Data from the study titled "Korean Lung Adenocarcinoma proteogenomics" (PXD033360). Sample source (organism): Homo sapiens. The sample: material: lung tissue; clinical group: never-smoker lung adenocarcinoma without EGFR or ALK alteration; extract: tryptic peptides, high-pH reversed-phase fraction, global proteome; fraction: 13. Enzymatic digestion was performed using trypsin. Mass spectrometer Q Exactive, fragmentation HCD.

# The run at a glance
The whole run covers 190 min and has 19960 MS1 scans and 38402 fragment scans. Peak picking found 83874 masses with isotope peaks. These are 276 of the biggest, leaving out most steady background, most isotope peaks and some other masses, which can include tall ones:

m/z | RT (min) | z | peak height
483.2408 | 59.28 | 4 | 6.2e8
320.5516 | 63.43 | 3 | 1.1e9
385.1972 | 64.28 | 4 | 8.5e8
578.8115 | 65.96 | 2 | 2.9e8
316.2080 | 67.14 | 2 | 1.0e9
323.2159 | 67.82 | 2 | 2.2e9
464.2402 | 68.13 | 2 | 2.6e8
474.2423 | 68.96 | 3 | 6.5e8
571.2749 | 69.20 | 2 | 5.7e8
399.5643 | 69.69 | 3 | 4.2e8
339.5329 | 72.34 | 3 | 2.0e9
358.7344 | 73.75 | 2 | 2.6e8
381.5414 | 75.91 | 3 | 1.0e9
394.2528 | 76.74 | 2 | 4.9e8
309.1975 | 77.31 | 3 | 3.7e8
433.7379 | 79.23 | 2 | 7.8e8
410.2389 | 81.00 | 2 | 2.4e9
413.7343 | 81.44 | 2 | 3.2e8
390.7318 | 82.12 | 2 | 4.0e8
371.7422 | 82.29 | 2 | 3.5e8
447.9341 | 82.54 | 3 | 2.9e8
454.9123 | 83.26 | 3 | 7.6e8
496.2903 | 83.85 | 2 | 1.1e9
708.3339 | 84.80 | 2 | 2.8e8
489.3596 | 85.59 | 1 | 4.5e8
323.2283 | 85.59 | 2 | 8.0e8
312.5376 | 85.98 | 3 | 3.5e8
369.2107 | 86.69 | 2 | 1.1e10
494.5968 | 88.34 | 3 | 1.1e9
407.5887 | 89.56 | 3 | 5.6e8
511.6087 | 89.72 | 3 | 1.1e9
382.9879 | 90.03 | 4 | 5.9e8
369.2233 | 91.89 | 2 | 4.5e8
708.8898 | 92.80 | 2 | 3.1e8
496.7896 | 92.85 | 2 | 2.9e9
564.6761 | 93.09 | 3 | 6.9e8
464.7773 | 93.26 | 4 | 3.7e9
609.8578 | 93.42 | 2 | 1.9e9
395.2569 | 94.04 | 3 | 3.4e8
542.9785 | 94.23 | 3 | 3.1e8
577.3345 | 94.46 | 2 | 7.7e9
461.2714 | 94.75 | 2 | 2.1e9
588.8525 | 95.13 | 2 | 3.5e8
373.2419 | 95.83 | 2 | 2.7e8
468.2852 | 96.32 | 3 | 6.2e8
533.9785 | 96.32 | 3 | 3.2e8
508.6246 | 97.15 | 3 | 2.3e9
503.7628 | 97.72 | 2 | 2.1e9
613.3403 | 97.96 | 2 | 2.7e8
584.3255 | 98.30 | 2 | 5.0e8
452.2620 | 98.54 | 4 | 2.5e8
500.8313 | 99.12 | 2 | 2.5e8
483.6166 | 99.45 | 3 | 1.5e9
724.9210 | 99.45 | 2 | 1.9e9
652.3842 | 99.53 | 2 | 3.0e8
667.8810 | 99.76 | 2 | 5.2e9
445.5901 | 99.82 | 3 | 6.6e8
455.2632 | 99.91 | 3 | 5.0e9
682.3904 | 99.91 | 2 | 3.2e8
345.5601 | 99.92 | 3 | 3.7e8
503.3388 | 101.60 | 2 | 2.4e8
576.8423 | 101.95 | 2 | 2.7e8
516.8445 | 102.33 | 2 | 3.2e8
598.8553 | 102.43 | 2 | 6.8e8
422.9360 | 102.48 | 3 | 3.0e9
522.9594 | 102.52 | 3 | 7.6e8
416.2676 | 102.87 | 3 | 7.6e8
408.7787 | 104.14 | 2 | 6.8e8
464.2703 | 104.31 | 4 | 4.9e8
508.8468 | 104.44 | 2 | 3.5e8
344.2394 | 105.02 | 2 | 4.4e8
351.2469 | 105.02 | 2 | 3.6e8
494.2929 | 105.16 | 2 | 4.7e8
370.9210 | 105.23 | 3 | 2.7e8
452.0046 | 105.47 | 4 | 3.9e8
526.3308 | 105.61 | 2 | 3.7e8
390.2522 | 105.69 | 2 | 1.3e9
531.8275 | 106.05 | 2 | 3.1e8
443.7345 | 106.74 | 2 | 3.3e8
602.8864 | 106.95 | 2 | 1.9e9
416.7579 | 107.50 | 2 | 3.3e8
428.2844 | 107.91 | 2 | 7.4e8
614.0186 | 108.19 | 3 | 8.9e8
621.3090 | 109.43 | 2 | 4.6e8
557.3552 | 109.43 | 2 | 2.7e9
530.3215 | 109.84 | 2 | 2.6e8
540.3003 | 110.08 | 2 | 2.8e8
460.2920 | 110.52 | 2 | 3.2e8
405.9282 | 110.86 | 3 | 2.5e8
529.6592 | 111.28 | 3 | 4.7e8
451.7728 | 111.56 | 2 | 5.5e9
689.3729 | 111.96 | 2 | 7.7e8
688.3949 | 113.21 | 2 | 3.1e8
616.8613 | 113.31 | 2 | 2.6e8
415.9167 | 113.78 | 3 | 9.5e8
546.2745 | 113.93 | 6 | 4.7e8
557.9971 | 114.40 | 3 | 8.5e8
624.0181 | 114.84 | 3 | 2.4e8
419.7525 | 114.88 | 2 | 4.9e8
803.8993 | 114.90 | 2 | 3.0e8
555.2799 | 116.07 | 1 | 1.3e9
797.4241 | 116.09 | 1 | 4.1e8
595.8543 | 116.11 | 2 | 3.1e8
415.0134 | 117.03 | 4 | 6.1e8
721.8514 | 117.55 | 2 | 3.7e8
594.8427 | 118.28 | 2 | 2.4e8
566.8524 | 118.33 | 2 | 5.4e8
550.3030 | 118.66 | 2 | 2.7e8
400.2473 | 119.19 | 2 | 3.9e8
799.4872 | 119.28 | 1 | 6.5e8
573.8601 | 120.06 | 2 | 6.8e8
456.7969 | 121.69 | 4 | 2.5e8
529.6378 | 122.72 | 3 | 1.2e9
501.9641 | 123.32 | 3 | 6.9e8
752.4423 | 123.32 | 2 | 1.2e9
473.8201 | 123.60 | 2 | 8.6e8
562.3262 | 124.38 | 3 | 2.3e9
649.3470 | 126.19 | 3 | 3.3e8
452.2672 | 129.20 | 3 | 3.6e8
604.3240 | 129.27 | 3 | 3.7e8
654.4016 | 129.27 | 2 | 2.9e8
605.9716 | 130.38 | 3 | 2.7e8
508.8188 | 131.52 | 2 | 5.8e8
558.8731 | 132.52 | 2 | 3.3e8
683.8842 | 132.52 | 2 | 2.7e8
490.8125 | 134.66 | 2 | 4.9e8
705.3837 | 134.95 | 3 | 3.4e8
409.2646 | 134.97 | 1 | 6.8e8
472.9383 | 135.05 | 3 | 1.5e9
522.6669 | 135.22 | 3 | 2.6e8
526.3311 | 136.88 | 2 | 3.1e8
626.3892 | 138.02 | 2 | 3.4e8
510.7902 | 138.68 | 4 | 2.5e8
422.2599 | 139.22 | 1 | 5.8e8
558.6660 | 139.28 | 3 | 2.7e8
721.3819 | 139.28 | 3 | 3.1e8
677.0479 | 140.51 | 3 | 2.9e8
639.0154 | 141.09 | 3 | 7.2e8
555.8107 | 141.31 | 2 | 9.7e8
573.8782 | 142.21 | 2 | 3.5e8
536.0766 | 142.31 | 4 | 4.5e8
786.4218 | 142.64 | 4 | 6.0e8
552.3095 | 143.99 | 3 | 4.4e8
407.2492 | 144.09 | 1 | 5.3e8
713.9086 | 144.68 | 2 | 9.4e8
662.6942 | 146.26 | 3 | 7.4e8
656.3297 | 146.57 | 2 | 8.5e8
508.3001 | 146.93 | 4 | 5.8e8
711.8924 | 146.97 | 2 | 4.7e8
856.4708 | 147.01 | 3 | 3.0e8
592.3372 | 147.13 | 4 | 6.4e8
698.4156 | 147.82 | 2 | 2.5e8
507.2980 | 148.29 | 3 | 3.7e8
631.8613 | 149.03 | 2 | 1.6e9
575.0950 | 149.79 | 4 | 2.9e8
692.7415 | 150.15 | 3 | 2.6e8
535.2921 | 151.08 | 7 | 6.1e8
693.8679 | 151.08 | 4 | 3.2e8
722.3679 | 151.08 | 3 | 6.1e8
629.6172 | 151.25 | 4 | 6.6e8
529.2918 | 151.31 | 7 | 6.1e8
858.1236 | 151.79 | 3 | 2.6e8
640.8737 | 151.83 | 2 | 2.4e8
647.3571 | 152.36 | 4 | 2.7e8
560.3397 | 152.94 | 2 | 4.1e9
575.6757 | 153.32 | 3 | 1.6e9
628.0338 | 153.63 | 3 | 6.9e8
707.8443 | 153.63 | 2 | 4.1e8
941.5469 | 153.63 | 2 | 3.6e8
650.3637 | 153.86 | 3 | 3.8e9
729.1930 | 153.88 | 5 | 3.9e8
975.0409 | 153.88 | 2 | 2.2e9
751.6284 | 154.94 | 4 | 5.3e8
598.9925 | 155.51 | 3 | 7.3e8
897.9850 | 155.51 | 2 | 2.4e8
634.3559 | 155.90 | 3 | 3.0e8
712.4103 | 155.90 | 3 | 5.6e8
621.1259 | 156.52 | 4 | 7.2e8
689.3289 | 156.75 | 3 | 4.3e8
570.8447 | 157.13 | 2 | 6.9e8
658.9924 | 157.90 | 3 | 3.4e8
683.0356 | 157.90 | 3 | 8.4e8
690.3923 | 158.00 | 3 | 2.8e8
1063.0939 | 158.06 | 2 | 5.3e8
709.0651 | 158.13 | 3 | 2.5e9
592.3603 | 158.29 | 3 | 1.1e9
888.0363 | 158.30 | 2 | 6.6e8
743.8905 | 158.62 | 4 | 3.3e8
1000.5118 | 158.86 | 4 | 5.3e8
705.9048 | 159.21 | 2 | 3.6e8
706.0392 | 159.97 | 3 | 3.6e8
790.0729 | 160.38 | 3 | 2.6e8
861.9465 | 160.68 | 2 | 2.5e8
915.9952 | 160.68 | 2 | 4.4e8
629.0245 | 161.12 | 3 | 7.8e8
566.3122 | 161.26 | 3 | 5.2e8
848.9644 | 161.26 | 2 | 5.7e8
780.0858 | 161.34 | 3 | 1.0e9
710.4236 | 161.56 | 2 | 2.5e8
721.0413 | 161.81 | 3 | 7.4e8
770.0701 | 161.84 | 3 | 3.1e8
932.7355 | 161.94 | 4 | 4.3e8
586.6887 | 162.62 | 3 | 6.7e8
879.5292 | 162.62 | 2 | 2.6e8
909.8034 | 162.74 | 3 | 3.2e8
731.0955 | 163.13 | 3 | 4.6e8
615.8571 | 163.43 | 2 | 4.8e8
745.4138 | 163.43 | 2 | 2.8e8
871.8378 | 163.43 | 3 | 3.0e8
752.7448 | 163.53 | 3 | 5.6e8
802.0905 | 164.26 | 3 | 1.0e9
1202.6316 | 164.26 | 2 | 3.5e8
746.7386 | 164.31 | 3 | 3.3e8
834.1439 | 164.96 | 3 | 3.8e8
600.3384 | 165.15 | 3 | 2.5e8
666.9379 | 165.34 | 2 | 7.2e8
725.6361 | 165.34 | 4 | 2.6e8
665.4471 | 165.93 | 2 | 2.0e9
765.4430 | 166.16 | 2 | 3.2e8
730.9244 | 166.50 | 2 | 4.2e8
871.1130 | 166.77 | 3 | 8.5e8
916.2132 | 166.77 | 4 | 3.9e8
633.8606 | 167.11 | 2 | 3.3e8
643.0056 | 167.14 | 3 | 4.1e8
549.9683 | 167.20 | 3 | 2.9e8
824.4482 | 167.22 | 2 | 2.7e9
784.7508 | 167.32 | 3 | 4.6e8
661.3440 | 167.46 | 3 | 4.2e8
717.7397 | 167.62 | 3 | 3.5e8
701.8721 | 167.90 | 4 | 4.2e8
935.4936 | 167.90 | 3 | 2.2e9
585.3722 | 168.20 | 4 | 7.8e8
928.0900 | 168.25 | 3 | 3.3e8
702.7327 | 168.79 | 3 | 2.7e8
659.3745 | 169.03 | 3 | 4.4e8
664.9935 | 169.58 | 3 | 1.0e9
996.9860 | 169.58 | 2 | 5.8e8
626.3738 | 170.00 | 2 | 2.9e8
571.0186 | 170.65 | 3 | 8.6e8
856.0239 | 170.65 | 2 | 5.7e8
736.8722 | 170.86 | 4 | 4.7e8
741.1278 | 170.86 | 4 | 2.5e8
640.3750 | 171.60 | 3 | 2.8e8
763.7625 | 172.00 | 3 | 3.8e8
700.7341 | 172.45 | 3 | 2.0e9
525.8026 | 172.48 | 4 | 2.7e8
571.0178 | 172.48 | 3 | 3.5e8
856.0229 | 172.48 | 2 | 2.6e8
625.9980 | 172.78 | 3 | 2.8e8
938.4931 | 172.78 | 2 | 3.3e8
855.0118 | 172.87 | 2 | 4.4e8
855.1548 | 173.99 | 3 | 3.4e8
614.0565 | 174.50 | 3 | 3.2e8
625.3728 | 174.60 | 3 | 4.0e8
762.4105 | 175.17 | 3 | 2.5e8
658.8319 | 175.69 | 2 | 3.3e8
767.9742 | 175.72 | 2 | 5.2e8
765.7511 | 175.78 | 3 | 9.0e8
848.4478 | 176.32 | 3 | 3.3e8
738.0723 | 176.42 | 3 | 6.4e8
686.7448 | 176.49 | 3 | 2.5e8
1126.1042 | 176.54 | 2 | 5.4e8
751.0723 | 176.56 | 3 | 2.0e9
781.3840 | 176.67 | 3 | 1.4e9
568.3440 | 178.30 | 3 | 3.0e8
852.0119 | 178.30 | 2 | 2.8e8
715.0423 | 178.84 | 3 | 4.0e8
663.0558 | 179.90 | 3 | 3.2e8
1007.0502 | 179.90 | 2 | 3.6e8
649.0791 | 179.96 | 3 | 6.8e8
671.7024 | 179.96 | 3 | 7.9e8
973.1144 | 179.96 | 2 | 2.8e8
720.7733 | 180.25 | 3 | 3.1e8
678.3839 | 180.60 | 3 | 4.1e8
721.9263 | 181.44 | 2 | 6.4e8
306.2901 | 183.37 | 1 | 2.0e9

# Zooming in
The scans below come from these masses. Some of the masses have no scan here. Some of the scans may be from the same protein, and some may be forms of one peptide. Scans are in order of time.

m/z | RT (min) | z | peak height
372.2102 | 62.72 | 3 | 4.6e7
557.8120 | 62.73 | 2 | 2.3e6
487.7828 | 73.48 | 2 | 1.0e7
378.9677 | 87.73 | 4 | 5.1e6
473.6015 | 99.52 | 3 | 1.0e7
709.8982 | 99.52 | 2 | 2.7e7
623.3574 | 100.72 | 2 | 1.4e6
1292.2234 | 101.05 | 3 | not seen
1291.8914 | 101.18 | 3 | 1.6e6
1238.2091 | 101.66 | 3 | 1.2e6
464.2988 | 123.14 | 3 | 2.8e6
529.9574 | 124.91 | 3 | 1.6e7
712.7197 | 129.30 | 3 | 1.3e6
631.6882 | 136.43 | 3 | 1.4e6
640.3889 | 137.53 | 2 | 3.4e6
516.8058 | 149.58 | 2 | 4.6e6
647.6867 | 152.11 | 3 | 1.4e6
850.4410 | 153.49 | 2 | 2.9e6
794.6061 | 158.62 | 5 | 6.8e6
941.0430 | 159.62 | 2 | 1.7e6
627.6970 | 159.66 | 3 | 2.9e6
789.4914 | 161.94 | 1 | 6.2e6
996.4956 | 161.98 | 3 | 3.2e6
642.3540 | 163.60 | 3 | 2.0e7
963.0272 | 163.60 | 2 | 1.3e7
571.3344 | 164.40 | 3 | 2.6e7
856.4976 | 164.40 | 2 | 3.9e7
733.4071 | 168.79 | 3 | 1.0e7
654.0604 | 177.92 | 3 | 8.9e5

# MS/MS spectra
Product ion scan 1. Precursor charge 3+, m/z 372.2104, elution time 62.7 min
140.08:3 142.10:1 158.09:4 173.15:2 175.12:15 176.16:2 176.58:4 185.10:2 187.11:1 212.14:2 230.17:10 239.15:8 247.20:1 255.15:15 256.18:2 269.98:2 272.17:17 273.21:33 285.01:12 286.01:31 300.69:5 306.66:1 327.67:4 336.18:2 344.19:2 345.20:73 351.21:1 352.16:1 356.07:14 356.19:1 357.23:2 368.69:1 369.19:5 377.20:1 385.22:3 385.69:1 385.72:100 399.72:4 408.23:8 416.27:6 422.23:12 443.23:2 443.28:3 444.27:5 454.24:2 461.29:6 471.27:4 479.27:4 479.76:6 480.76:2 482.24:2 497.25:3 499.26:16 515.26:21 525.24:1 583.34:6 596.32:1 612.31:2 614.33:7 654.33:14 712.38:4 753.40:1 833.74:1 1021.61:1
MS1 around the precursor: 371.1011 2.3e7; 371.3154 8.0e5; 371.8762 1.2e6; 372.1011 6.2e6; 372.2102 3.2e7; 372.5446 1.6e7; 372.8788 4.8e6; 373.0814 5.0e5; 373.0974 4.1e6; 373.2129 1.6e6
Proposed peptide: (tmt)-DVRENPR
Est. probability: 0.99
Peaks accounted for: 158.09: y1-NH3, 175.12: y1, 230.17: whole tag, 255.15: y2-NH3, 256.18: internal VR, 272.17: y2, 300.69: b3(2+), 327.67: y5-NH3(2+), 336.18: y5(2+), 345.20: b1, 369.19: y3-NH3, 377.20: y6-NH3(2+), 385.22: internal VRE, 385.72: y6(2+), 416.27: a2, 422.23: b5(2+), 444.27: b2, 497.25: y4-H2O, 499.26: internal VREN, 515.26: y4, 583.34: b3-NH3, 654.33: y5-NH3, 712.38: b4-NH3, 753.40: y6-NH3

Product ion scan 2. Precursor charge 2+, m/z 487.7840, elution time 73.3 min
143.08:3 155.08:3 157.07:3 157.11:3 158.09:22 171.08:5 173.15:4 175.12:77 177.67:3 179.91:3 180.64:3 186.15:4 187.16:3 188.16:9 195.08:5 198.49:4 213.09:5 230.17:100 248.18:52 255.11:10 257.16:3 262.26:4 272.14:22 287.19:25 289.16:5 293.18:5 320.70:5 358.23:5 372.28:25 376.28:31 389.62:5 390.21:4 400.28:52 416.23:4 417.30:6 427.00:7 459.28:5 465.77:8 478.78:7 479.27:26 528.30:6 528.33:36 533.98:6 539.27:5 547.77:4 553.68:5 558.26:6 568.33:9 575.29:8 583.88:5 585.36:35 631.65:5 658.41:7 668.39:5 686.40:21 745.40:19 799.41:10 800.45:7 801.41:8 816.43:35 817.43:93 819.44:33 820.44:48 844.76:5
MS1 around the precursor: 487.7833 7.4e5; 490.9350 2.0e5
Proposed peptide: (tmt)-GLQGTNR
Est. probability: 0.99
Peaks accounted for: 157.11: y1-H2O, 158.09: y1-NH3, 175.12: y1, 230.17: whole tag, 272.14: y2-NH3, 287.19: b1, 289.16: y2, 372.28: a2, 390.21: y3, 400.28: b2, 478.78: p-H2O(2+), 479.27: p-NH3(2+), 528.33: b3, 558.26: y5-NH3, 568.33: b4-NH3, 575.29: y5, 585.36: b4, 658.41: a5, 668.39: b5-H2O, 686.40: b5, 800.45: b6

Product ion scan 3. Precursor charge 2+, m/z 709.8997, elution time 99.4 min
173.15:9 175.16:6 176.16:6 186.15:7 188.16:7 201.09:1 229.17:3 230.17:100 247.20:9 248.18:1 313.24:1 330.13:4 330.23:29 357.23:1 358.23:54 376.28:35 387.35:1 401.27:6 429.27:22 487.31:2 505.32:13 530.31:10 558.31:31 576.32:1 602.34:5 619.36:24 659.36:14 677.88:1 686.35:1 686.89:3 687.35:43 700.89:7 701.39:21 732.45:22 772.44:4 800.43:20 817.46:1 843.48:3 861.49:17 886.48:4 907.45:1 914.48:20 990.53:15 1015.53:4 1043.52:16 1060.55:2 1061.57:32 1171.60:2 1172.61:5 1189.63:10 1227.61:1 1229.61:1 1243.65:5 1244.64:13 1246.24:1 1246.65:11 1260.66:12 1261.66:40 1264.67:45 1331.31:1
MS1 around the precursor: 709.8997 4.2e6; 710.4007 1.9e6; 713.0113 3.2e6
Proposed peptide: (tmt)-QAEELNEK(tmt)
Est. probability: 0.99
Peaks accounted for: 201.09: internal AE, 230.17: whole tag, 330.13: internal AEE, 330.23: a1, 358.23: b1, 376.28: y1, 401.27: a2, 429.27: b2, 487.31: y2-H2O, 505.32: y2, 530.31: a3, 558.31: b3, 602.34: y3-NH3, 619.36: y3, 659.36: a4, 687.35: b4, 700.89: p-H2O(2+), 701.39: p-NH3(2+), 732.45: y4, 772.44: a5, 800.43: b5, 843.48: y5-H2O, 861.49: y5, 886.48: a6, 914.48: b6, 990.53: y6, 1015.53: a7, 1043.52: b7, 1061.57: y7

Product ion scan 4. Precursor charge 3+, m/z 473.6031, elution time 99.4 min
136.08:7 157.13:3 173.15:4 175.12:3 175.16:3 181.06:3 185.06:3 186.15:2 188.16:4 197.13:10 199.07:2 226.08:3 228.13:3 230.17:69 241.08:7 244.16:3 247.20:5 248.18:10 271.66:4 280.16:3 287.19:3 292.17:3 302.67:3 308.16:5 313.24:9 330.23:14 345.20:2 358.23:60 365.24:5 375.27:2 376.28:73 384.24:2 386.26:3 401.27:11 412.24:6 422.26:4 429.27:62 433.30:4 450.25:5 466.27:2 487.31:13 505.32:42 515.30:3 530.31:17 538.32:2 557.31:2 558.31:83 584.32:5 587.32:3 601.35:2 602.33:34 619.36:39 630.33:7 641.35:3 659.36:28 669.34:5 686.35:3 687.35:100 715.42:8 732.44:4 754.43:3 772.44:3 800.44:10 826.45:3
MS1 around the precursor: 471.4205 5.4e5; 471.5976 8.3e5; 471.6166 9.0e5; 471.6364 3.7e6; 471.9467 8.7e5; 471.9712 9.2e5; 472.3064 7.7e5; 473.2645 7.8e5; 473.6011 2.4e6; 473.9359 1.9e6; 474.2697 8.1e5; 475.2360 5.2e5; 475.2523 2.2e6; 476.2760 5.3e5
The same neutral mass as scan 3, in a different charge state and at about the same time. Shared peaks include that scan's b2, b3, b4, b5, y1, y2, y3 and y4.
Proposed peptide: (tmt)-QAEELNEK(tmt)
Est. probability: 0.99
Peaks accounted for: 228.13: internal LN, 230.17: whole tag, 244.16: y2-H2O(2+), 330.23: a1, 358.23: b1, 376.28: y1, 401.27: a2, 412.24: b2-NH3, 429.27: b2, 487.31: y2-H2O, 505.32: y2, 530.31: a3, 558.31: b3, 601.35: y3-H2O, 602.33: y3-NH3, 619.36: y3, 659.36: a4, 669.34: b4-H2O, 687.35: b4, 715.42: y4-NH3, 732.44: y4, 772.44: a5, 800.44: b5

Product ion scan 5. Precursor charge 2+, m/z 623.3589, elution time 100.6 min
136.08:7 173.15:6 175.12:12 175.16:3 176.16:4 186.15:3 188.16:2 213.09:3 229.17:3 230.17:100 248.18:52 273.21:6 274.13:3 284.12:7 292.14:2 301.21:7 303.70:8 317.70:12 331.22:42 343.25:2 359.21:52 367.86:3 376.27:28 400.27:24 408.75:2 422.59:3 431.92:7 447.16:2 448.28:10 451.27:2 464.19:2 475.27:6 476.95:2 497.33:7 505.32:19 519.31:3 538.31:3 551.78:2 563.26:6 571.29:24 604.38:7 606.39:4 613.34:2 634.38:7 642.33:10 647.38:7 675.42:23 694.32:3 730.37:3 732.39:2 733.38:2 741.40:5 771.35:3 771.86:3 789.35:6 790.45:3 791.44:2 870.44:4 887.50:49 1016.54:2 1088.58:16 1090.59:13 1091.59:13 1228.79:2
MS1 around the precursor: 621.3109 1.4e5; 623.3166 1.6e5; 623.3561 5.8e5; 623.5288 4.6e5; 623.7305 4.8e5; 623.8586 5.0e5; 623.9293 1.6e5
Proposed peptide: (tmt)-EPDAVEK(tmt)
Est. probability: 0.99
Peaks accounted for: 230.17: whole tag, 284.12: internal PDA, 331.22: a1, 359.21: b1, 376.27: y1, 505.32: y2, 571.29: b3, 604.38: y3, 642.33: b4, 675.42: y4, 741.40: b5, 790.45: y5, 870.44: b6, 887.50: y6

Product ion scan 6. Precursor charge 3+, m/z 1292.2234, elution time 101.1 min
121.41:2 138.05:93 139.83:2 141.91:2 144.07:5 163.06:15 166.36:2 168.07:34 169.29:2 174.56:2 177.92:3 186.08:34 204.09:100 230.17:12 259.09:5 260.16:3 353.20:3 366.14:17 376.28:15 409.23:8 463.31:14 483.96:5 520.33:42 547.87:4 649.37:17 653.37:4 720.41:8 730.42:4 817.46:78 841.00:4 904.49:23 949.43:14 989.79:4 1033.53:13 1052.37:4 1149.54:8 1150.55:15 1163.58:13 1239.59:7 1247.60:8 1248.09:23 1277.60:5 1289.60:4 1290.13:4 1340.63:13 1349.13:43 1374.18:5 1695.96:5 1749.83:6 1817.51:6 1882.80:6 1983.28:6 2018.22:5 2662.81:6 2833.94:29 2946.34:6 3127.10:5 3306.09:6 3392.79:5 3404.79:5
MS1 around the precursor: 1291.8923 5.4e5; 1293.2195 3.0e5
Proposed peptide: (tmt)-EN(HexNAc2Hex6)GTDTVQEEEESPAEGSK(tmt) with an M+2 precursor
Est. probability: 0.90
Peaks accounted for: 138.05: HexNAc fragment oxonium, 144.07: HexNAc fragment oxonium, 168.07: HexNAc-2H2O oxonium, 186.08: HexNAc-H2O oxonium, 204.09: HexNAc oxonium, 230.17: whole tag, 259.09: internal EE, 366.14: HexHexNAc oxonium, 376.28: y1, 409.23: y6(2+), 463.31: y2, 520.33: y3, 649.37: y4, 720.41: y5, 817.46: y6, 904.49: y7, 1033.53: y8, 1247.60: Y0(2+), 1248.09: Y0(2+) M+1, 1349.13: Y1(2+)

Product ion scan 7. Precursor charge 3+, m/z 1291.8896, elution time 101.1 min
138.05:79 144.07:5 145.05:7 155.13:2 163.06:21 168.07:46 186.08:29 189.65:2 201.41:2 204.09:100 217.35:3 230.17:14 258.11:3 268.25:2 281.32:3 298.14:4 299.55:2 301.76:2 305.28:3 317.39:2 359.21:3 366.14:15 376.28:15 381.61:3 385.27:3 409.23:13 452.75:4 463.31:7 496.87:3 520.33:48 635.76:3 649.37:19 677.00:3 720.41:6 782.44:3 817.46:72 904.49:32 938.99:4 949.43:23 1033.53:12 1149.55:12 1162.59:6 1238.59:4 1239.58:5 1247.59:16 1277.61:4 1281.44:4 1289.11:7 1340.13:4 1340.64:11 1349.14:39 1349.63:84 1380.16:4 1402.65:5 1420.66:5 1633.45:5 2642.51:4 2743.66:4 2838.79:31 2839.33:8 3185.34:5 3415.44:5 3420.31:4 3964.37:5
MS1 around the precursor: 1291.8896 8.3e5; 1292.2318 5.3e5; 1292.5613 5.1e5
Proposed peptide: (tmt)-EN(HexNAc2Hex6)GTDTVQEEEESPAEGSK(tmt) with an M+1 precursor
Est. probability: 0.90
Peaks accounted for: 138.05: HexNAc fragment oxonium, 144.07: HexNAc fragment oxonium, 168.07: HexNAc-2H2O oxonium, 186.08: HexNAc-H2O oxonium, 204.09: HexNAc oxonium, 230.17: whole tag, 258.11: internal QE, 298.14: internal PAE, 359.21: b1, 366.14: HexHexNAc oxonium, 376.28: y1, 409.23: y6(2+), 452.75: y7(2+), 463.31: y2, 520.33: y3, 649.37: y4, 720.41: y5, 817.46: y6, 904.49: y7, 1033.53: y8, 1162.59: y9, 1247.59: Y0(2+), 1349.14: Y1(2+), 1349.63: Y1(2+) M+1, 1402.65: y11-H2O, 1420.66: y11

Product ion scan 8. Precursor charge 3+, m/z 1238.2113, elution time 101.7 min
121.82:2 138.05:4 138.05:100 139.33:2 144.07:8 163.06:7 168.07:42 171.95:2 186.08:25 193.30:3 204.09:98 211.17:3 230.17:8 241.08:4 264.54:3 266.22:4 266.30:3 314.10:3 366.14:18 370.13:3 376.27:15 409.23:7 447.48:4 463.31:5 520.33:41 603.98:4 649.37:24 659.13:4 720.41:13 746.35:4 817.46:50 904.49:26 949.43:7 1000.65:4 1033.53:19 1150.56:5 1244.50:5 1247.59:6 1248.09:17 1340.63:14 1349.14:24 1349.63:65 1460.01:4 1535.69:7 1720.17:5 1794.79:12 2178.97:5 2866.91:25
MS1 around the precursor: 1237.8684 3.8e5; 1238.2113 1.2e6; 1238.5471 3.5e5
Proposed peptide: (tmt)-EN(HexNAc2Hex5)GTDTVQEEEESPAEGSK(tmt) with an M+2 precursor
Est. probability: 0.90
Peaks accounted for: 138.05: HexNAc fragment oxonium, 144.07: HexNAc fragment oxonium, 168.07: HexNAc-2H2O oxonium, 186.08: HexNAc-H2O oxonium, 204.09: HexNAc oxonium, 230.17: whole tag, 366.14: HexHexNAc oxonium, 376.27: y1, 409.23: y6(2+), 463.31: y2, 520.33: y3, 649.37: y4, 720.41: y5, 746.35: b5, 817.46: y6, 904.49: y7, 1033.53: y8, 1247.59: Y0(2+), 1248.09: Y0(2+) M+1, 1349.14: Y1(2+), 1349.63: Y1(2+) M+1

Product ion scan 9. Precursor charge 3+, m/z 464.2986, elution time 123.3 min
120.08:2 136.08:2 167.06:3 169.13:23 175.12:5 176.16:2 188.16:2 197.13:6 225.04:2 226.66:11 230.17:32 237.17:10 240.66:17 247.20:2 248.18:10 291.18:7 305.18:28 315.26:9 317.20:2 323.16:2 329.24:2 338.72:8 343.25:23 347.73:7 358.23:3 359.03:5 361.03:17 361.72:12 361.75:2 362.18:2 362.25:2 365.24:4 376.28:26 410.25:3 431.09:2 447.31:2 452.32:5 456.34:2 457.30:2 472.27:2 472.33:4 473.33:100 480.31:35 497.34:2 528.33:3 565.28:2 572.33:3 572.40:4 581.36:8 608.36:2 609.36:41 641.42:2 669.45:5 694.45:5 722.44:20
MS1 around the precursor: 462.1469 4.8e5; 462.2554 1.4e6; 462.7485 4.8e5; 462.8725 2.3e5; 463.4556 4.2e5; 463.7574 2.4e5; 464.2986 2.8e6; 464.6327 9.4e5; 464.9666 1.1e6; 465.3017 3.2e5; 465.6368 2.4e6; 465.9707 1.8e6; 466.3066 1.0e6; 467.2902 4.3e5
Proposed peptide: (tmt)-LHELPVPK(tmt)
Est. probability: 0.99
Peaks accounted for: 169.13: internal PV-CO, 197.13: internal PV, 230.17: whole tag, 237.17: y2(2+), 240.66: b2(2+), 305.18: b3(2+), 315.26: a1, 343.25: b1, 361.72: b4(2+), 376.28: y1, 410.25: b5(2+), 452.32: a2, 473.33: y2, 480.31: b2, 572.40: y3, 581.36: a3, 609.36: b3, 669.45: y4, 694.45: a4, 722.44: b4

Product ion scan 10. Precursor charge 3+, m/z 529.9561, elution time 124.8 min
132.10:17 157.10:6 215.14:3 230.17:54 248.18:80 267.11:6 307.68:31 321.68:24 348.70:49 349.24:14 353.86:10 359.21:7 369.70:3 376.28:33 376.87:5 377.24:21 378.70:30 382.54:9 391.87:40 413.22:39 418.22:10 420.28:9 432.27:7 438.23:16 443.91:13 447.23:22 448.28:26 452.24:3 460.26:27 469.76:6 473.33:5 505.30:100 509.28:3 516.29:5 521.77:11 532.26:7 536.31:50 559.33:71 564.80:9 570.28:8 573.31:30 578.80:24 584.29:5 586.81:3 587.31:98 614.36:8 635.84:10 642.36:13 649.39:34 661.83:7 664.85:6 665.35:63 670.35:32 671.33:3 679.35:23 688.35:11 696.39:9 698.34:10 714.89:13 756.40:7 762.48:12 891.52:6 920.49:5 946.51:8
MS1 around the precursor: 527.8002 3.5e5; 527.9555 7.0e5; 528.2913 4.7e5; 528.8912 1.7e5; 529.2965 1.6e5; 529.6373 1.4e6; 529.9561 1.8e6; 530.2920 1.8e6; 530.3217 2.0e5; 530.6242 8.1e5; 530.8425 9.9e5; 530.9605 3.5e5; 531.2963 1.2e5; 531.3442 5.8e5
Proposed peptide: (tmt)-FAGHNFRNPSVL
Est. probability: 0.99
Peaks accounted for: 132.10: y1, 230.17: whole tag, 321.68: b4(2+), 349.24: a1, 369.70: b5-H2O(2+), 377.24: b1, 378.70: b5(2+), 418.22: internal NFR, 420.28: a2, 448.28: b2, 452.24: b6(2+), 505.30: b3, 521.77: b7-NH3(2+), 532.26: internal NFRN, 578.80: b8-NH3(2+), 587.31: b8(2+), 614.36: a4, 635.84: b9(2+), 642.36: b4, 670.35: b10-H2O(2+), 679.35: b10(2+), 756.40: b5, 946.51: y8

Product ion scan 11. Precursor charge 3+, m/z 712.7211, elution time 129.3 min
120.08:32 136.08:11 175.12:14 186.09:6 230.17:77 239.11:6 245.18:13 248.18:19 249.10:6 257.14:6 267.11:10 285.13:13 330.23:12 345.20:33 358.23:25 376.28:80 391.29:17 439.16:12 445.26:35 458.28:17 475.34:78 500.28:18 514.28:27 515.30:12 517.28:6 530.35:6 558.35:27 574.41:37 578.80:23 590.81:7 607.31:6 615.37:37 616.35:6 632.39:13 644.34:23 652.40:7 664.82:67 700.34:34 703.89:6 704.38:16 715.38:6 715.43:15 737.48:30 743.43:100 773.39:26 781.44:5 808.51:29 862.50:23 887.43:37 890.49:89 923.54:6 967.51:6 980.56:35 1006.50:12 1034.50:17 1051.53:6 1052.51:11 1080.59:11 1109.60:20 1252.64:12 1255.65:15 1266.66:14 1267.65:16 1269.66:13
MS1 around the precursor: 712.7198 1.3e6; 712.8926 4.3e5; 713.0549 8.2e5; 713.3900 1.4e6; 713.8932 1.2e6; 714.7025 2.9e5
Proposed peptide: (tmt)-QSIGQFHEGDAYVVK(tmt)
Est. probability: 0.99
Peaks accounted for: 120.08: F immonium, 136.08: Y immonium, 186.09: internal GQ, 230.17: whole tag, 239.11: internal HE-CO, 249.10: internal HE-H2O, 257.14: internal FH-CO, 267.11: internal HE, 285.13: internal FH, 330.23: a1, 358.23: b1, 376.28: y1, 439.16: internal HEGD, 445.26: b2, 475.34: y2, 514.28: b7(2+), 530.35: a3, 558.35: b3, 574.41: y3, 578.80: b8(2+), 607.31: b9(2+), 615.37: b4, 664.82: b10(2+), 700.34: b11(2+), 715.43: a5, 737.48: y4, 743.43: b5, 808.51: y5, 862.50: a6, 890.49: b6, 923.54: y6, 980.56: y7, 1109.60: y8

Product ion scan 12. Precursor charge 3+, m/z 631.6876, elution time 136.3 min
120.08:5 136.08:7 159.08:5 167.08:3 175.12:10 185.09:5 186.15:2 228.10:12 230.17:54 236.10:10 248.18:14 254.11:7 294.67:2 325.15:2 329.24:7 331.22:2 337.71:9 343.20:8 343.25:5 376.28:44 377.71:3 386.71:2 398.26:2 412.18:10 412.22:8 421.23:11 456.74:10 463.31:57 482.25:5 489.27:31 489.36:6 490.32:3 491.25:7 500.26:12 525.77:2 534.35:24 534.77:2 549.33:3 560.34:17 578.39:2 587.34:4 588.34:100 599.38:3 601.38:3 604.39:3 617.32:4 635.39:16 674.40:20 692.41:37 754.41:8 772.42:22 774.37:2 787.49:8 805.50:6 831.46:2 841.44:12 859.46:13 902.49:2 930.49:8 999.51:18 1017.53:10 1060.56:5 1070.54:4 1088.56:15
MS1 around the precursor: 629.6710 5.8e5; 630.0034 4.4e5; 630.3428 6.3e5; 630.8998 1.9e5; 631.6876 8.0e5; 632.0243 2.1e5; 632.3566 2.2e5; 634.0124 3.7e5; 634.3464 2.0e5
Proposed peptide: (tmt)-VC(cam)VPSSASALGTASK(tmt)
Est. probability: 0.99
Peaks accounted for: 159.08: internal SA, 167.08: internal PS-H2O, 185.09: internal PS, 230.17: whole tag, 329.24: b1, 337.71: y5-H2O(2+), 343.20: internal ASAL, 376.28: y1, 463.31: y2, 489.27: b2, 534.35: y3, 560.34: a3, 588.34: b3, 635.39: y4, 674.40: y5-H2O, 692.41: y5, 754.41: b5-H2O, 772.42: b5, 787.49: y6-H2O, 805.50: y6, 831.46: a6, 841.44: b6-H2O, 859.46: b6, 902.49: a7, 930.49: b7, 999.51: b8-H2O, 1017.53: b8, 1088.56: b9

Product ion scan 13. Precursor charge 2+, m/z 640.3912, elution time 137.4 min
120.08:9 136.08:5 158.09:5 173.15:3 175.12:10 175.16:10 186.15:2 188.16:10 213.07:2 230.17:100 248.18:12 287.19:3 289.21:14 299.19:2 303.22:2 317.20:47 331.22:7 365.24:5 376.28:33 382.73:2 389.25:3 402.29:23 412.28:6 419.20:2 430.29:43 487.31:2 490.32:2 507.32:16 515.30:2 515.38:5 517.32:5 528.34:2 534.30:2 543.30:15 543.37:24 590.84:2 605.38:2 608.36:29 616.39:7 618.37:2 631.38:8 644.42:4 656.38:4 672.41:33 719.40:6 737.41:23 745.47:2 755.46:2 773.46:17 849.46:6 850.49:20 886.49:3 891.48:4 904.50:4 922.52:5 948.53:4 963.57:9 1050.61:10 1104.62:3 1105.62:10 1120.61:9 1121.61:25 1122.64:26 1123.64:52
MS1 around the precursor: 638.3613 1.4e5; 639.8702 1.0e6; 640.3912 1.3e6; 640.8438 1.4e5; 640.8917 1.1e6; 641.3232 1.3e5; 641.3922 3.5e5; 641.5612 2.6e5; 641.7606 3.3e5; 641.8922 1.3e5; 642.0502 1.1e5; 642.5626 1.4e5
Proposed peptide: (tmt)-SIIETMK(tmt)
Est. probability: 0.99
Peaks accounted for: 230.17: whole tag, 289.21: a1, 317.20: b1, 376.28: y1, 402.29: a2, 412.28: b2-H2O, 430.29: b2, 507.32: y2, 515.38: a3, 543.37: b3, 608.36: y3, 631.38: p-H2O(2+), 644.42: a4, 672.41: b4, 719.40: y4-H2O, 737.41: y4, 745.47: a5, 773.46: b5, 850.49: y5, 886.49: b6-H2O, 904.50: b6, 963.57: y6
Likely also present: (tmt)-TVSVLNGGFR (2+, m/z 639.87): 175.12: y1, 517.32: b3, 616.39: b4, 849.46: y8, 948.53: y9, 1104.62: b9

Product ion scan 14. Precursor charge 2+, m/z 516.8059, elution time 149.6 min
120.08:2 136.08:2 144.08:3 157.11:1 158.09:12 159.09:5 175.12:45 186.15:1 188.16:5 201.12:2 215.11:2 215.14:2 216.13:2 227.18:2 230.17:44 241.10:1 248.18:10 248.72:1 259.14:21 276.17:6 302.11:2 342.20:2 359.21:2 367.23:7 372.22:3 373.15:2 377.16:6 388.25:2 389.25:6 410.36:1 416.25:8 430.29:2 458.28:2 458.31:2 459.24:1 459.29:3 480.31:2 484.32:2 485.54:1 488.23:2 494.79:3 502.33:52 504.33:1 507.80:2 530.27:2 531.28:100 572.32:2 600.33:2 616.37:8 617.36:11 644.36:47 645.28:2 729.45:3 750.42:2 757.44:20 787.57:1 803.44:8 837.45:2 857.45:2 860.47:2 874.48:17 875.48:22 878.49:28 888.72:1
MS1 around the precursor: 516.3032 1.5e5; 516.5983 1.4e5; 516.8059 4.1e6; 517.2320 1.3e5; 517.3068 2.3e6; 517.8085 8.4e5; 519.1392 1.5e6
Proposed peptide: (tmt)-DNALLTR with an M+1 precursor
Est. probability: 0.30
Peaks accounted for: 157.11: y1-H2O, 158.09: y1-NH3, 175.12: y1, 230.17: whole tag, 259.14: y2-NH3, 276.17: y2, 372.22: y3-NH3, 389.25: y3, 459.24: b2, 484.32: y4-H2O, 502.33: y4, 530.27: b3, 531.28: b3 M+1

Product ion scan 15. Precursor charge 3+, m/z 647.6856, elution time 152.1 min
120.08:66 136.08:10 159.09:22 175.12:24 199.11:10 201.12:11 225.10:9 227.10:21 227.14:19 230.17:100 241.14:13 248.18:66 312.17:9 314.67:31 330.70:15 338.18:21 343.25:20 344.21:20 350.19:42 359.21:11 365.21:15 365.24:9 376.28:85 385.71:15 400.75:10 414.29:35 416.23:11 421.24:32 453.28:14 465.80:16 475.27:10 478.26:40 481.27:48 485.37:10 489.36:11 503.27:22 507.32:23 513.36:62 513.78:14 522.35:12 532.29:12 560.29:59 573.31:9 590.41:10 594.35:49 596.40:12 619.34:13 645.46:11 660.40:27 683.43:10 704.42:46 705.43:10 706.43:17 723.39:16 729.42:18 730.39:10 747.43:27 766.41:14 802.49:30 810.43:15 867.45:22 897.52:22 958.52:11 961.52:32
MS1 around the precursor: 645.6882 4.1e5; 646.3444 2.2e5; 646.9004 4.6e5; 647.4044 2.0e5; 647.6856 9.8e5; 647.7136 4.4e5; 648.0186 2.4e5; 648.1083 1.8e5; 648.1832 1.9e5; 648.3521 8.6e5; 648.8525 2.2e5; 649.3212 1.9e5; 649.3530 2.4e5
Proposed peptide: (tmt)-LAVM(ox)SVDLGSESMK(tmt)
Est. probability: 0.99
Peaks accounted for: 230.17: whole tag, 343.25: b1, 376.28: y1, 414.29: b2, 485.37: a3, 507.32: y2, 513.36: b3, 594.35: y3, 596.40: b4-CH4SO, 660.40: b4, 683.43: b5-CH4SO, 723.39: y4, 729.42: b5-H2O, 747.43: b5, 810.43: y5, 867.45: y6, 897.52: b7-CH4SO, 961.52: b7

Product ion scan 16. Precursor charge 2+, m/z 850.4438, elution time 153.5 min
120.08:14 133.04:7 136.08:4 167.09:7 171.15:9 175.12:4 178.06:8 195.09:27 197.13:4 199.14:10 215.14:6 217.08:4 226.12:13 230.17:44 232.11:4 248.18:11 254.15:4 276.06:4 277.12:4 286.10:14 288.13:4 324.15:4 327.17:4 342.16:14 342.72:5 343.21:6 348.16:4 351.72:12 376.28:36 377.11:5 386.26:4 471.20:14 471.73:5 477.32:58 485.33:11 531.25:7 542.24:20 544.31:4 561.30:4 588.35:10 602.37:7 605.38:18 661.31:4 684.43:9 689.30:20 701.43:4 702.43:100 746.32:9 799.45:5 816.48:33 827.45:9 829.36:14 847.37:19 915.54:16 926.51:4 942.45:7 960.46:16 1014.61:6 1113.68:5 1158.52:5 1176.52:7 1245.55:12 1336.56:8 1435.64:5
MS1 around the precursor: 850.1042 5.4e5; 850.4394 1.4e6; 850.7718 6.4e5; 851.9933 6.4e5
Proposed peptide: no peptide assigned

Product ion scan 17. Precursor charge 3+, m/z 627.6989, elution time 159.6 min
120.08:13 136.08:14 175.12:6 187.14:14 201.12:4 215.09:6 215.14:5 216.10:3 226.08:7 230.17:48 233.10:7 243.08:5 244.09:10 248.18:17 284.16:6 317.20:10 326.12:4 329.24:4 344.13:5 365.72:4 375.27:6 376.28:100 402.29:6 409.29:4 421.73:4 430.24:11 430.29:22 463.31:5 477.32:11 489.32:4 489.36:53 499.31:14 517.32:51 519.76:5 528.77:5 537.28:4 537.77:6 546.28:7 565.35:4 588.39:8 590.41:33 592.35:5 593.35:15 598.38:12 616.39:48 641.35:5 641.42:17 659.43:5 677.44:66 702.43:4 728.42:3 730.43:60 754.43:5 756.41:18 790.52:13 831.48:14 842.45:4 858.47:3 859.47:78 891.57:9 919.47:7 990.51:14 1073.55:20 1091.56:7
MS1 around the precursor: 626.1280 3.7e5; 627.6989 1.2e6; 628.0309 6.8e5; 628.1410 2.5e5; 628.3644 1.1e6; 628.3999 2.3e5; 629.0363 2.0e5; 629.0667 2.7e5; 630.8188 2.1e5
Proposed peptide: (tmt)-SLSVNEMTLSTLK(tmt)
Est. probability: 0.99
Peaks accounted for: 187.14: internal TL-CO, 201.12: internal LS, 215.09: internal MT-H2O, 215.14: internal TL, 216.10: internal NE-CO, 226.08: internal NE-H2O, 230.17: whole tag, 233.10: internal MT, 244.09: internal NE, 317.20: b1, 376.28: y1, 402.29: a2, 430.29: b2, 489.32: a3, 489.36: y2, 499.31: b3-H2O, 517.32: b3, 588.39: a4, 590.41: y3, 598.38: b4-H2O, 616.39: b4, 659.43: y4-H2O, 677.44: y4, 702.43: a5, 730.43: b5, 790.52: y5, 831.48: a6, 842.45: b6-NH3, 859.47: b6, 891.57: y6, 990.51: b7, 1073.55: b8-H2O, 1091.56: b8

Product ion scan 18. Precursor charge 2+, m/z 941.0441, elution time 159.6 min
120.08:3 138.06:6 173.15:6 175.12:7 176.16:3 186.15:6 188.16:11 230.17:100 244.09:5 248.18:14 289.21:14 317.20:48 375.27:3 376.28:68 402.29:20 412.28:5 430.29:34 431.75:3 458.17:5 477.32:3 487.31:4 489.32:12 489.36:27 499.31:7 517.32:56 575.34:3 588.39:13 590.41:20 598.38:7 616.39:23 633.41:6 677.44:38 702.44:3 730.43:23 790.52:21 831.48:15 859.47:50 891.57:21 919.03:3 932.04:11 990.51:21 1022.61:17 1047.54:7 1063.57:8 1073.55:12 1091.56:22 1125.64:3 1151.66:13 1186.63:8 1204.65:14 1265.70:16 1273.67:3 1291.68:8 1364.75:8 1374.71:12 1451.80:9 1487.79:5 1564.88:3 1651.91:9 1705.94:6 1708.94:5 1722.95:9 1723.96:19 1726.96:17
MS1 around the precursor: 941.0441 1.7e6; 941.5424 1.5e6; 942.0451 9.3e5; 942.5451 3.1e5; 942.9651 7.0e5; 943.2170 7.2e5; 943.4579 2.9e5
The same neutral mass as scan 17, at another charge and at about the same time. The peaks in common include that scan's b7, b8, y1, y2, y3, y4, y5 and y6.
Proposed peptide: (tmt)-SLSVNEMTLSTLK(tmt)
Est. probability: 0.99
Peaks accounted for: 230.17: whole tag, 244.09: internal NE, 289.21: a1, 317.20: b1, 376.28: y1, 402.29: a2, 412.28: b2-H2O, 430.29: b2, 489.32: a3, 489.36: y2, 499.31: b3-H2O, 517.32: b3, 588.39: a4, 590.41: y3, 598.38: b4-H2O, 616.39: b4, 677.44: y4, 702.44: a5, 730.43: b5, 790.52: y5, 831.48: a6, 859.47: b6, 891.57: y6, 932.04: p-H2O(2+), 990.51: b7, 1022.61: y7, 1063.57: a8, 1073.55: b8-H2O, 1091.56: b8, 1151.66: y8, 1186.63: b9-H2O, 1204.65: b9, 1265.70: y9, 1273.67: b10-H2O, 1291.68: b10, 1364.75: y10, 1374.71: b11-H2O, 1451.80: y11, 1487.79: b12-H2O, 1564.88: y12

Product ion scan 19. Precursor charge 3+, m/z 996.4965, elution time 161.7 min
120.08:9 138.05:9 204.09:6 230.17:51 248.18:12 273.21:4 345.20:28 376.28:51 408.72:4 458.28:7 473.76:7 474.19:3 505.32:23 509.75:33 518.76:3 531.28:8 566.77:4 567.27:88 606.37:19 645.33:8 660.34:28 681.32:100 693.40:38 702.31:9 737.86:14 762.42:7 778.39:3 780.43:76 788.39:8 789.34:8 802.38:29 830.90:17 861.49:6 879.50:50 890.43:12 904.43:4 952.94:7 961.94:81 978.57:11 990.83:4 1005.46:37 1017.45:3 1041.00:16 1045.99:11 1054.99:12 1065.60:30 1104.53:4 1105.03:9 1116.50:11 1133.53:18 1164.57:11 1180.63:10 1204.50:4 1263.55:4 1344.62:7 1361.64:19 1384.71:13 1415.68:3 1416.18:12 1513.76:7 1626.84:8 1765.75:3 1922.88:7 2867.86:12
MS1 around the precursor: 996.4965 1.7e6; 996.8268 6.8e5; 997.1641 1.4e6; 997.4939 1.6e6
Proposed peptide: (tmt)-DLSDRSN(deam)DIDLEGFDSVVSSTEK(tmt)
Est. probability: 0.95
Peaks accounted for: 120.08: F immonium, 230.17: whole tag, 345.20: b1, 376.28: y1, 408.72: b5(2+), 458.28: b2, 474.19: internal DRSN(deam), 505.32: y2, 509.75: b7(2+), 567.27: b8(2+), 606.37: y3, 660.34: b4, 681.32: b10(2+), 693.40: y4, 737.86: b11(2+), 762.42: y5-H2O, 780.43: y5, 802.38: b12(2+), 830.90: b13(2+), 861.49: y6-H2O, 879.50: y6, 904.43: b14(2+), 952.94: b15-H2O(2+), 961.94: b15(2+), 978.57: y7, 1005.46: b16(2+), 1045.99: b17-H2O(2+), 1054.99: b17(2+), 1065.60: y8, 1104.53: b18(2+), 1105.03: b18(2+) M+1, 1116.50: b8-NH3, 1133.53: b8, 1164.57: y19(2+), 1180.63: y9, 1344.62: b10-NH3, 1361.64: b10, 1384.71: y11, 1513.76: y12, 1626.84: y13, 1922.88: b15

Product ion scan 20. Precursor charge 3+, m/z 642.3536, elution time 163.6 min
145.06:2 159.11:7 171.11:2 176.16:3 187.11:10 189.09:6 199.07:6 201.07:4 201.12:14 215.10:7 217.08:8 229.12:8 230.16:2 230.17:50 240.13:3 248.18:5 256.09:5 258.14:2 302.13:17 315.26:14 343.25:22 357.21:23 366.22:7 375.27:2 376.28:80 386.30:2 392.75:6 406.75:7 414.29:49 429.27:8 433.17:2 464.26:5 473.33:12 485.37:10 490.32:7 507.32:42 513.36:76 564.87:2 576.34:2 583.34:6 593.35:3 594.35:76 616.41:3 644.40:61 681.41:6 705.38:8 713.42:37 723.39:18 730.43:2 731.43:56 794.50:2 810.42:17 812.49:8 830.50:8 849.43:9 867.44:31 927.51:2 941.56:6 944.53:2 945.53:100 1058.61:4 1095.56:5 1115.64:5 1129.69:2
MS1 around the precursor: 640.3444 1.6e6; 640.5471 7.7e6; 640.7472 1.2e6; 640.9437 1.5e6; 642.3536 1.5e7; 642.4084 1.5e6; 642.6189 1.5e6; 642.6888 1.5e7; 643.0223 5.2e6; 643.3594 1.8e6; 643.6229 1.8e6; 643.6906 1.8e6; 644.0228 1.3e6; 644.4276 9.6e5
Relative to scan 15, the neutral mass is about 16.00 Da lighter. Shared peaks include that scan's b2, b3, y1, y2, y3, y4, y5 and y6. Moved by the same mass: that scan's b4 to 644.40, b5 to 731.43, b7 to 945.53.
Proposed peptide: (tmt)-LAVMSVDLGSESMK(tmt)
Est. probability: 0.99
Peaks accounted for: 145.06: internal GS, 159.11: internal SV-CO, 171.11: internal AV, 187.11: internal SV, 189.09: internal SE-CO, 199.07: internal SE-H2O, 201.12: internal DL-CO, 215.10: internal VD, 217.08: internal SE, 229.12: internal DL, 230.17: whole tag, 240.13: internal LGS-H2O, 258.14: internal LGS, 302.13: internal SVD, 315.26: a1, 343.25: b1, 376.28: y1, 386.30: a2, 414.29: b2, 433.17: internal MSVD, 485.37: a3, 507.32: y2, 513.36: b3, 576.34: y3-H2O, 594.35: y3, 616.41: a4, 644.40: b4, 705.38: y4-H2O, 713.42: b5-H2O, 723.39: y4, 731.43: b5, 810.42: y5, 812.49: b6-H2O, 830.50: b6, 849.43: y6-H2O, 867.44: y6, 927.51: b7-H2O, 945.53: b7, 1058.61: b8, 1095.56: y8, 1115.64: b9

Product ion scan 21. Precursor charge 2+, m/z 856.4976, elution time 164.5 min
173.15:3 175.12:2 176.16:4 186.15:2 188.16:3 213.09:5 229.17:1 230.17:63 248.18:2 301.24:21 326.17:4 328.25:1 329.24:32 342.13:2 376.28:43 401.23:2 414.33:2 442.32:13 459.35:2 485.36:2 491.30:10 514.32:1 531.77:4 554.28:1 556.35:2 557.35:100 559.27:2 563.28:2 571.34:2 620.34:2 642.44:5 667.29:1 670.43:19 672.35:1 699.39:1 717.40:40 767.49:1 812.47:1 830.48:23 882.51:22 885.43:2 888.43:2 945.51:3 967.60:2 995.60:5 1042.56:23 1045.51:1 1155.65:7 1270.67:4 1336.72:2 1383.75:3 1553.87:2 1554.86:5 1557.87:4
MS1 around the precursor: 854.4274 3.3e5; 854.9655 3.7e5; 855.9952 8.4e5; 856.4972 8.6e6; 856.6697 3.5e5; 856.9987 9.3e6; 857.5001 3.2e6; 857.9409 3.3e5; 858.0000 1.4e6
Proposed peptide: (tmt)-VLDLPDLPEDK(tmt)
Est. probability: 0.99
Peaks accounted for: 213.09: internal PD, 230.17: whole tag, 301.24: a1, 326.17: internal DLP, 329.24: b1, 342.13: internal PED, 376.28: y1, 414.33: a2, 442.32: b2, 491.30: y2, 557.35: b3, 620.34: y3, 642.44: a4, 667.29: internal PDLPED, 670.43: b4, 699.39: y4-H2O, 717.40: y4, 767.49: b5, 812.47: y5-H2O, 830.48: y5, 882.51: b6, 945.51: y6, 967.60: a7, 995.60: b7, 1042.56: y7, 1155.65: y8, 1270.67: y9, 1336.72: b10, 1383.75: y10

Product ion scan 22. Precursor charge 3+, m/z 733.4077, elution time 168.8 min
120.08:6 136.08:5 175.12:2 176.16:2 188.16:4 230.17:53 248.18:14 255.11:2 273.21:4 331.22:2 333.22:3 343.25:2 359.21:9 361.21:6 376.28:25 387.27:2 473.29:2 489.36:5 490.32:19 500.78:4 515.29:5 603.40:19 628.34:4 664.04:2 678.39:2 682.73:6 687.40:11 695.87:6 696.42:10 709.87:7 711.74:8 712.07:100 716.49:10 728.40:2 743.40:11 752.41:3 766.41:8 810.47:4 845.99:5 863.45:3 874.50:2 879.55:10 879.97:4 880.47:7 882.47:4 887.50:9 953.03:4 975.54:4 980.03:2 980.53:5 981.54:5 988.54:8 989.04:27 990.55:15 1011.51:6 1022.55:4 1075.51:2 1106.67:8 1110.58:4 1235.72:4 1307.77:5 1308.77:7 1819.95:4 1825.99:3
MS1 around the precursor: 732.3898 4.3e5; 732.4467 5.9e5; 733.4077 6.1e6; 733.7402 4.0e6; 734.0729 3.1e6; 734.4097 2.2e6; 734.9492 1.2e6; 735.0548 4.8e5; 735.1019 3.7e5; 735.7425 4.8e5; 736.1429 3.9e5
Proposed peptide: (tmt)-MM(ox)ALDREVQYLLNK(tmt)
Est. probability: 0.95
Close rivals: (tmt)-M(ox)MALDREVQYLLNK(tmt) (0.05)
Peaks accounted for, assuming the first: 136.08: Y immonium, 230.17: whole tag, 333.22: a1, 361.21: b1, 376.28: y1, 473.29: y2-NH3, 490.32: y2, 515.29: b3-CH4SO, 603.40: y3, 696.42: y9(2+), 712.07: p-CH4SO(3+), 716.49: y4, 743.40: b5-CH4SO, 810.47: y11(2+), 845.99: y12(2+), 879.55: y5, 1075.51: b7-NH3, 1106.67: y7, 1235.72: y8

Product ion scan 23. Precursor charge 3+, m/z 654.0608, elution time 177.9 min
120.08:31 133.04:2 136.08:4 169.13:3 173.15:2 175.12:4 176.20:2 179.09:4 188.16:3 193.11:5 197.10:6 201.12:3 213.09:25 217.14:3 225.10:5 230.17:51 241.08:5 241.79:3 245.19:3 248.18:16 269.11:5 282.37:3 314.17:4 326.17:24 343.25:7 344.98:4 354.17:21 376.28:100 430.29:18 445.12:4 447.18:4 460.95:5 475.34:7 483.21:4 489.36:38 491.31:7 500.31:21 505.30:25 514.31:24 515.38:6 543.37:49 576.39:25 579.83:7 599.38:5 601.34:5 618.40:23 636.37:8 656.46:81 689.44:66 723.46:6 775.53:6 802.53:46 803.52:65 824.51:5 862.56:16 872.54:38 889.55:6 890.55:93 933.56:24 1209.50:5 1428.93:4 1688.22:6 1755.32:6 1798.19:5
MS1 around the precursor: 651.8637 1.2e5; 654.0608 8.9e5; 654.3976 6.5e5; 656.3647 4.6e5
Proposed peptide: (tmt)-LSLIFSHMLAELK(tmt)
Est. probability: 0.65
Close rivals: (tmt)-LSLIFSHMLAEIK(tmt) (0.30)
Peaks accounted for, assuming the first: 120.08: F immonium, 197.10: internal SH-CO, 201.12: internal SL, 225.10: internal SH, 230.17: whole tag, 269.11: internal HM, 314.17: internal LAE, 343.25: b1, 376.28: y1, 430.29: b2, 489.36: y2, 505.30: b7-H2O(2+), 514.31: b7(2+), 515.38: a3, 543.37: b3, 579.83: b8(2+), 618.40: y3, 636.37: b9(2+), 656.46: b4, 689.44: y4, 775.53: a5, 802.53: y5, 803.52: b5, 862.56: a6, 872.54: b6-H2O, 890.55: b6, 933.56: y6

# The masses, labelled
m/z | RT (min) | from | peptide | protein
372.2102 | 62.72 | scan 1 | (tmt)-DVRENPR | HYOU1
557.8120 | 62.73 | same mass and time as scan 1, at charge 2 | (tmt)-DVRENPR | HYOU1
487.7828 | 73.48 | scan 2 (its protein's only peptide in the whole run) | (tmt)-GLQGTNR | HDDC3 (rests on one peptide)
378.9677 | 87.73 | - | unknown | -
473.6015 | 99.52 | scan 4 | (tmt)-QAEELNEK(tmt) | RECQL
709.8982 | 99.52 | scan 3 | (tmt)-QAEELNEK(tmt) | RECQL
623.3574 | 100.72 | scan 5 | (tmt)-EPDAVEK(tmt) | SVIL
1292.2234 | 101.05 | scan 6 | (tmt)-EN(HexNAc2Hex6)GTDTVQEEEESPAEGSK(tmt) with an M+2 precursor | HYOU1
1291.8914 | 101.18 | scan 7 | (tmt)-EN(HexNAc2Hex6)GTDTVQEEEESPAEGSK(tmt) with an M+1 precursor | HYOU1
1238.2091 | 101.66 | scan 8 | (tmt)-EN(HexNAc2Hex5)GTDTVQEEEESPAEGSK(tmt) with an M+2 precursor | HYOU1
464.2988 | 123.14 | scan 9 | (tmt)-LHELPVPK(tmt) | MICALL1
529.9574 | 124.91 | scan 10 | (tmt)-FAGHNFRNPSVL | ENO2
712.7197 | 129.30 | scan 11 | (tmt)-QSIGQFHEGDAYVVK(tmt) | SVIL
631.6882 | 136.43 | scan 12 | (tmt)-VC(cam)VPSSASALGTASK(tmt) | CBL
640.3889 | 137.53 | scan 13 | (tmt)-SIIETMK(tmt) | SH3KBP1
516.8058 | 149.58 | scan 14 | (tmt)-DNALLTR with an M+1 precursor (only a guess) | -
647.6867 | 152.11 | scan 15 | (tmt)-LAVM(ox)SVDLGSESMK(tmt) | HYOU1
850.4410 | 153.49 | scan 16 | unknown | -
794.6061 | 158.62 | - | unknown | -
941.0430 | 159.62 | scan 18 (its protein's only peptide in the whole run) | (tmt)-SLSVNEMTLSTLK(tmt) | DPYD (rests on one peptide)
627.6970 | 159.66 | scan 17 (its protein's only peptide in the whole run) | (tmt)-SLSVNEMTLSTLK(tmt) | DPYD (rests on one peptide)
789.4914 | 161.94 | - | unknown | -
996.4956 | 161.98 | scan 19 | (tmt)-DLSDRSN(deam)DIDLEGFDSVVSSTEK(tmt) | SH3KBP1
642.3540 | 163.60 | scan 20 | (tmt)-LAVMSVDLGSESMK(tmt) | HYOU1
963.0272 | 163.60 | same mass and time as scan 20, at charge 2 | (tmt)-LAVMSVDLGSESMK(tmt) | HYOU1
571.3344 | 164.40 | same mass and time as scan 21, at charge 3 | (tmt)-VLDLPDLPEDK(tmt) | HYOU1
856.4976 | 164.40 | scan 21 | (tmt)-VLDLPDLPEDK(tmt) | HYOU1
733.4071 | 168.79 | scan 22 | (tmt)-MM(ox)ALDREVQYLLNK(tmt) (site uncertain) | HYOU1
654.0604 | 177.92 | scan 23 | (tmt)-LSLIFSHMLAELK(tmt) (I or L uncertain) | CBL (or a close relative)

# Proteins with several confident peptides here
- Scans 1, 6, 7, 8, 15, 20, 21 and 22: 5 peptides of Hypoxia up-regulated protein 1 (HYOU1, Q9Y4L1). These scans cover residues 33-46, 298-304, 595-613, 705-715 and 895-908 of its 999 residues.
- Scans 5 and 11: 2 peptides of Supervillin (SVIL, O95425). These scans cover residues 142-148 and 1770-1784 of its 2214 residues.
- Scans 12 and 23: 2 peptides of E3 ubiquitin-protein ligase CBL (CBL, P22681). These scans cover residues 154-166 and 507-521 of its 906 residues. 1 of the peptides could also come from a close relative.
- Scans 13 and 19: 2 peptides of SH3 domain-containing kinase-binding protein 1 (SH3KBP1, Q96B97). These scans cover residues 453-475 and 621-627 of its 665 residues.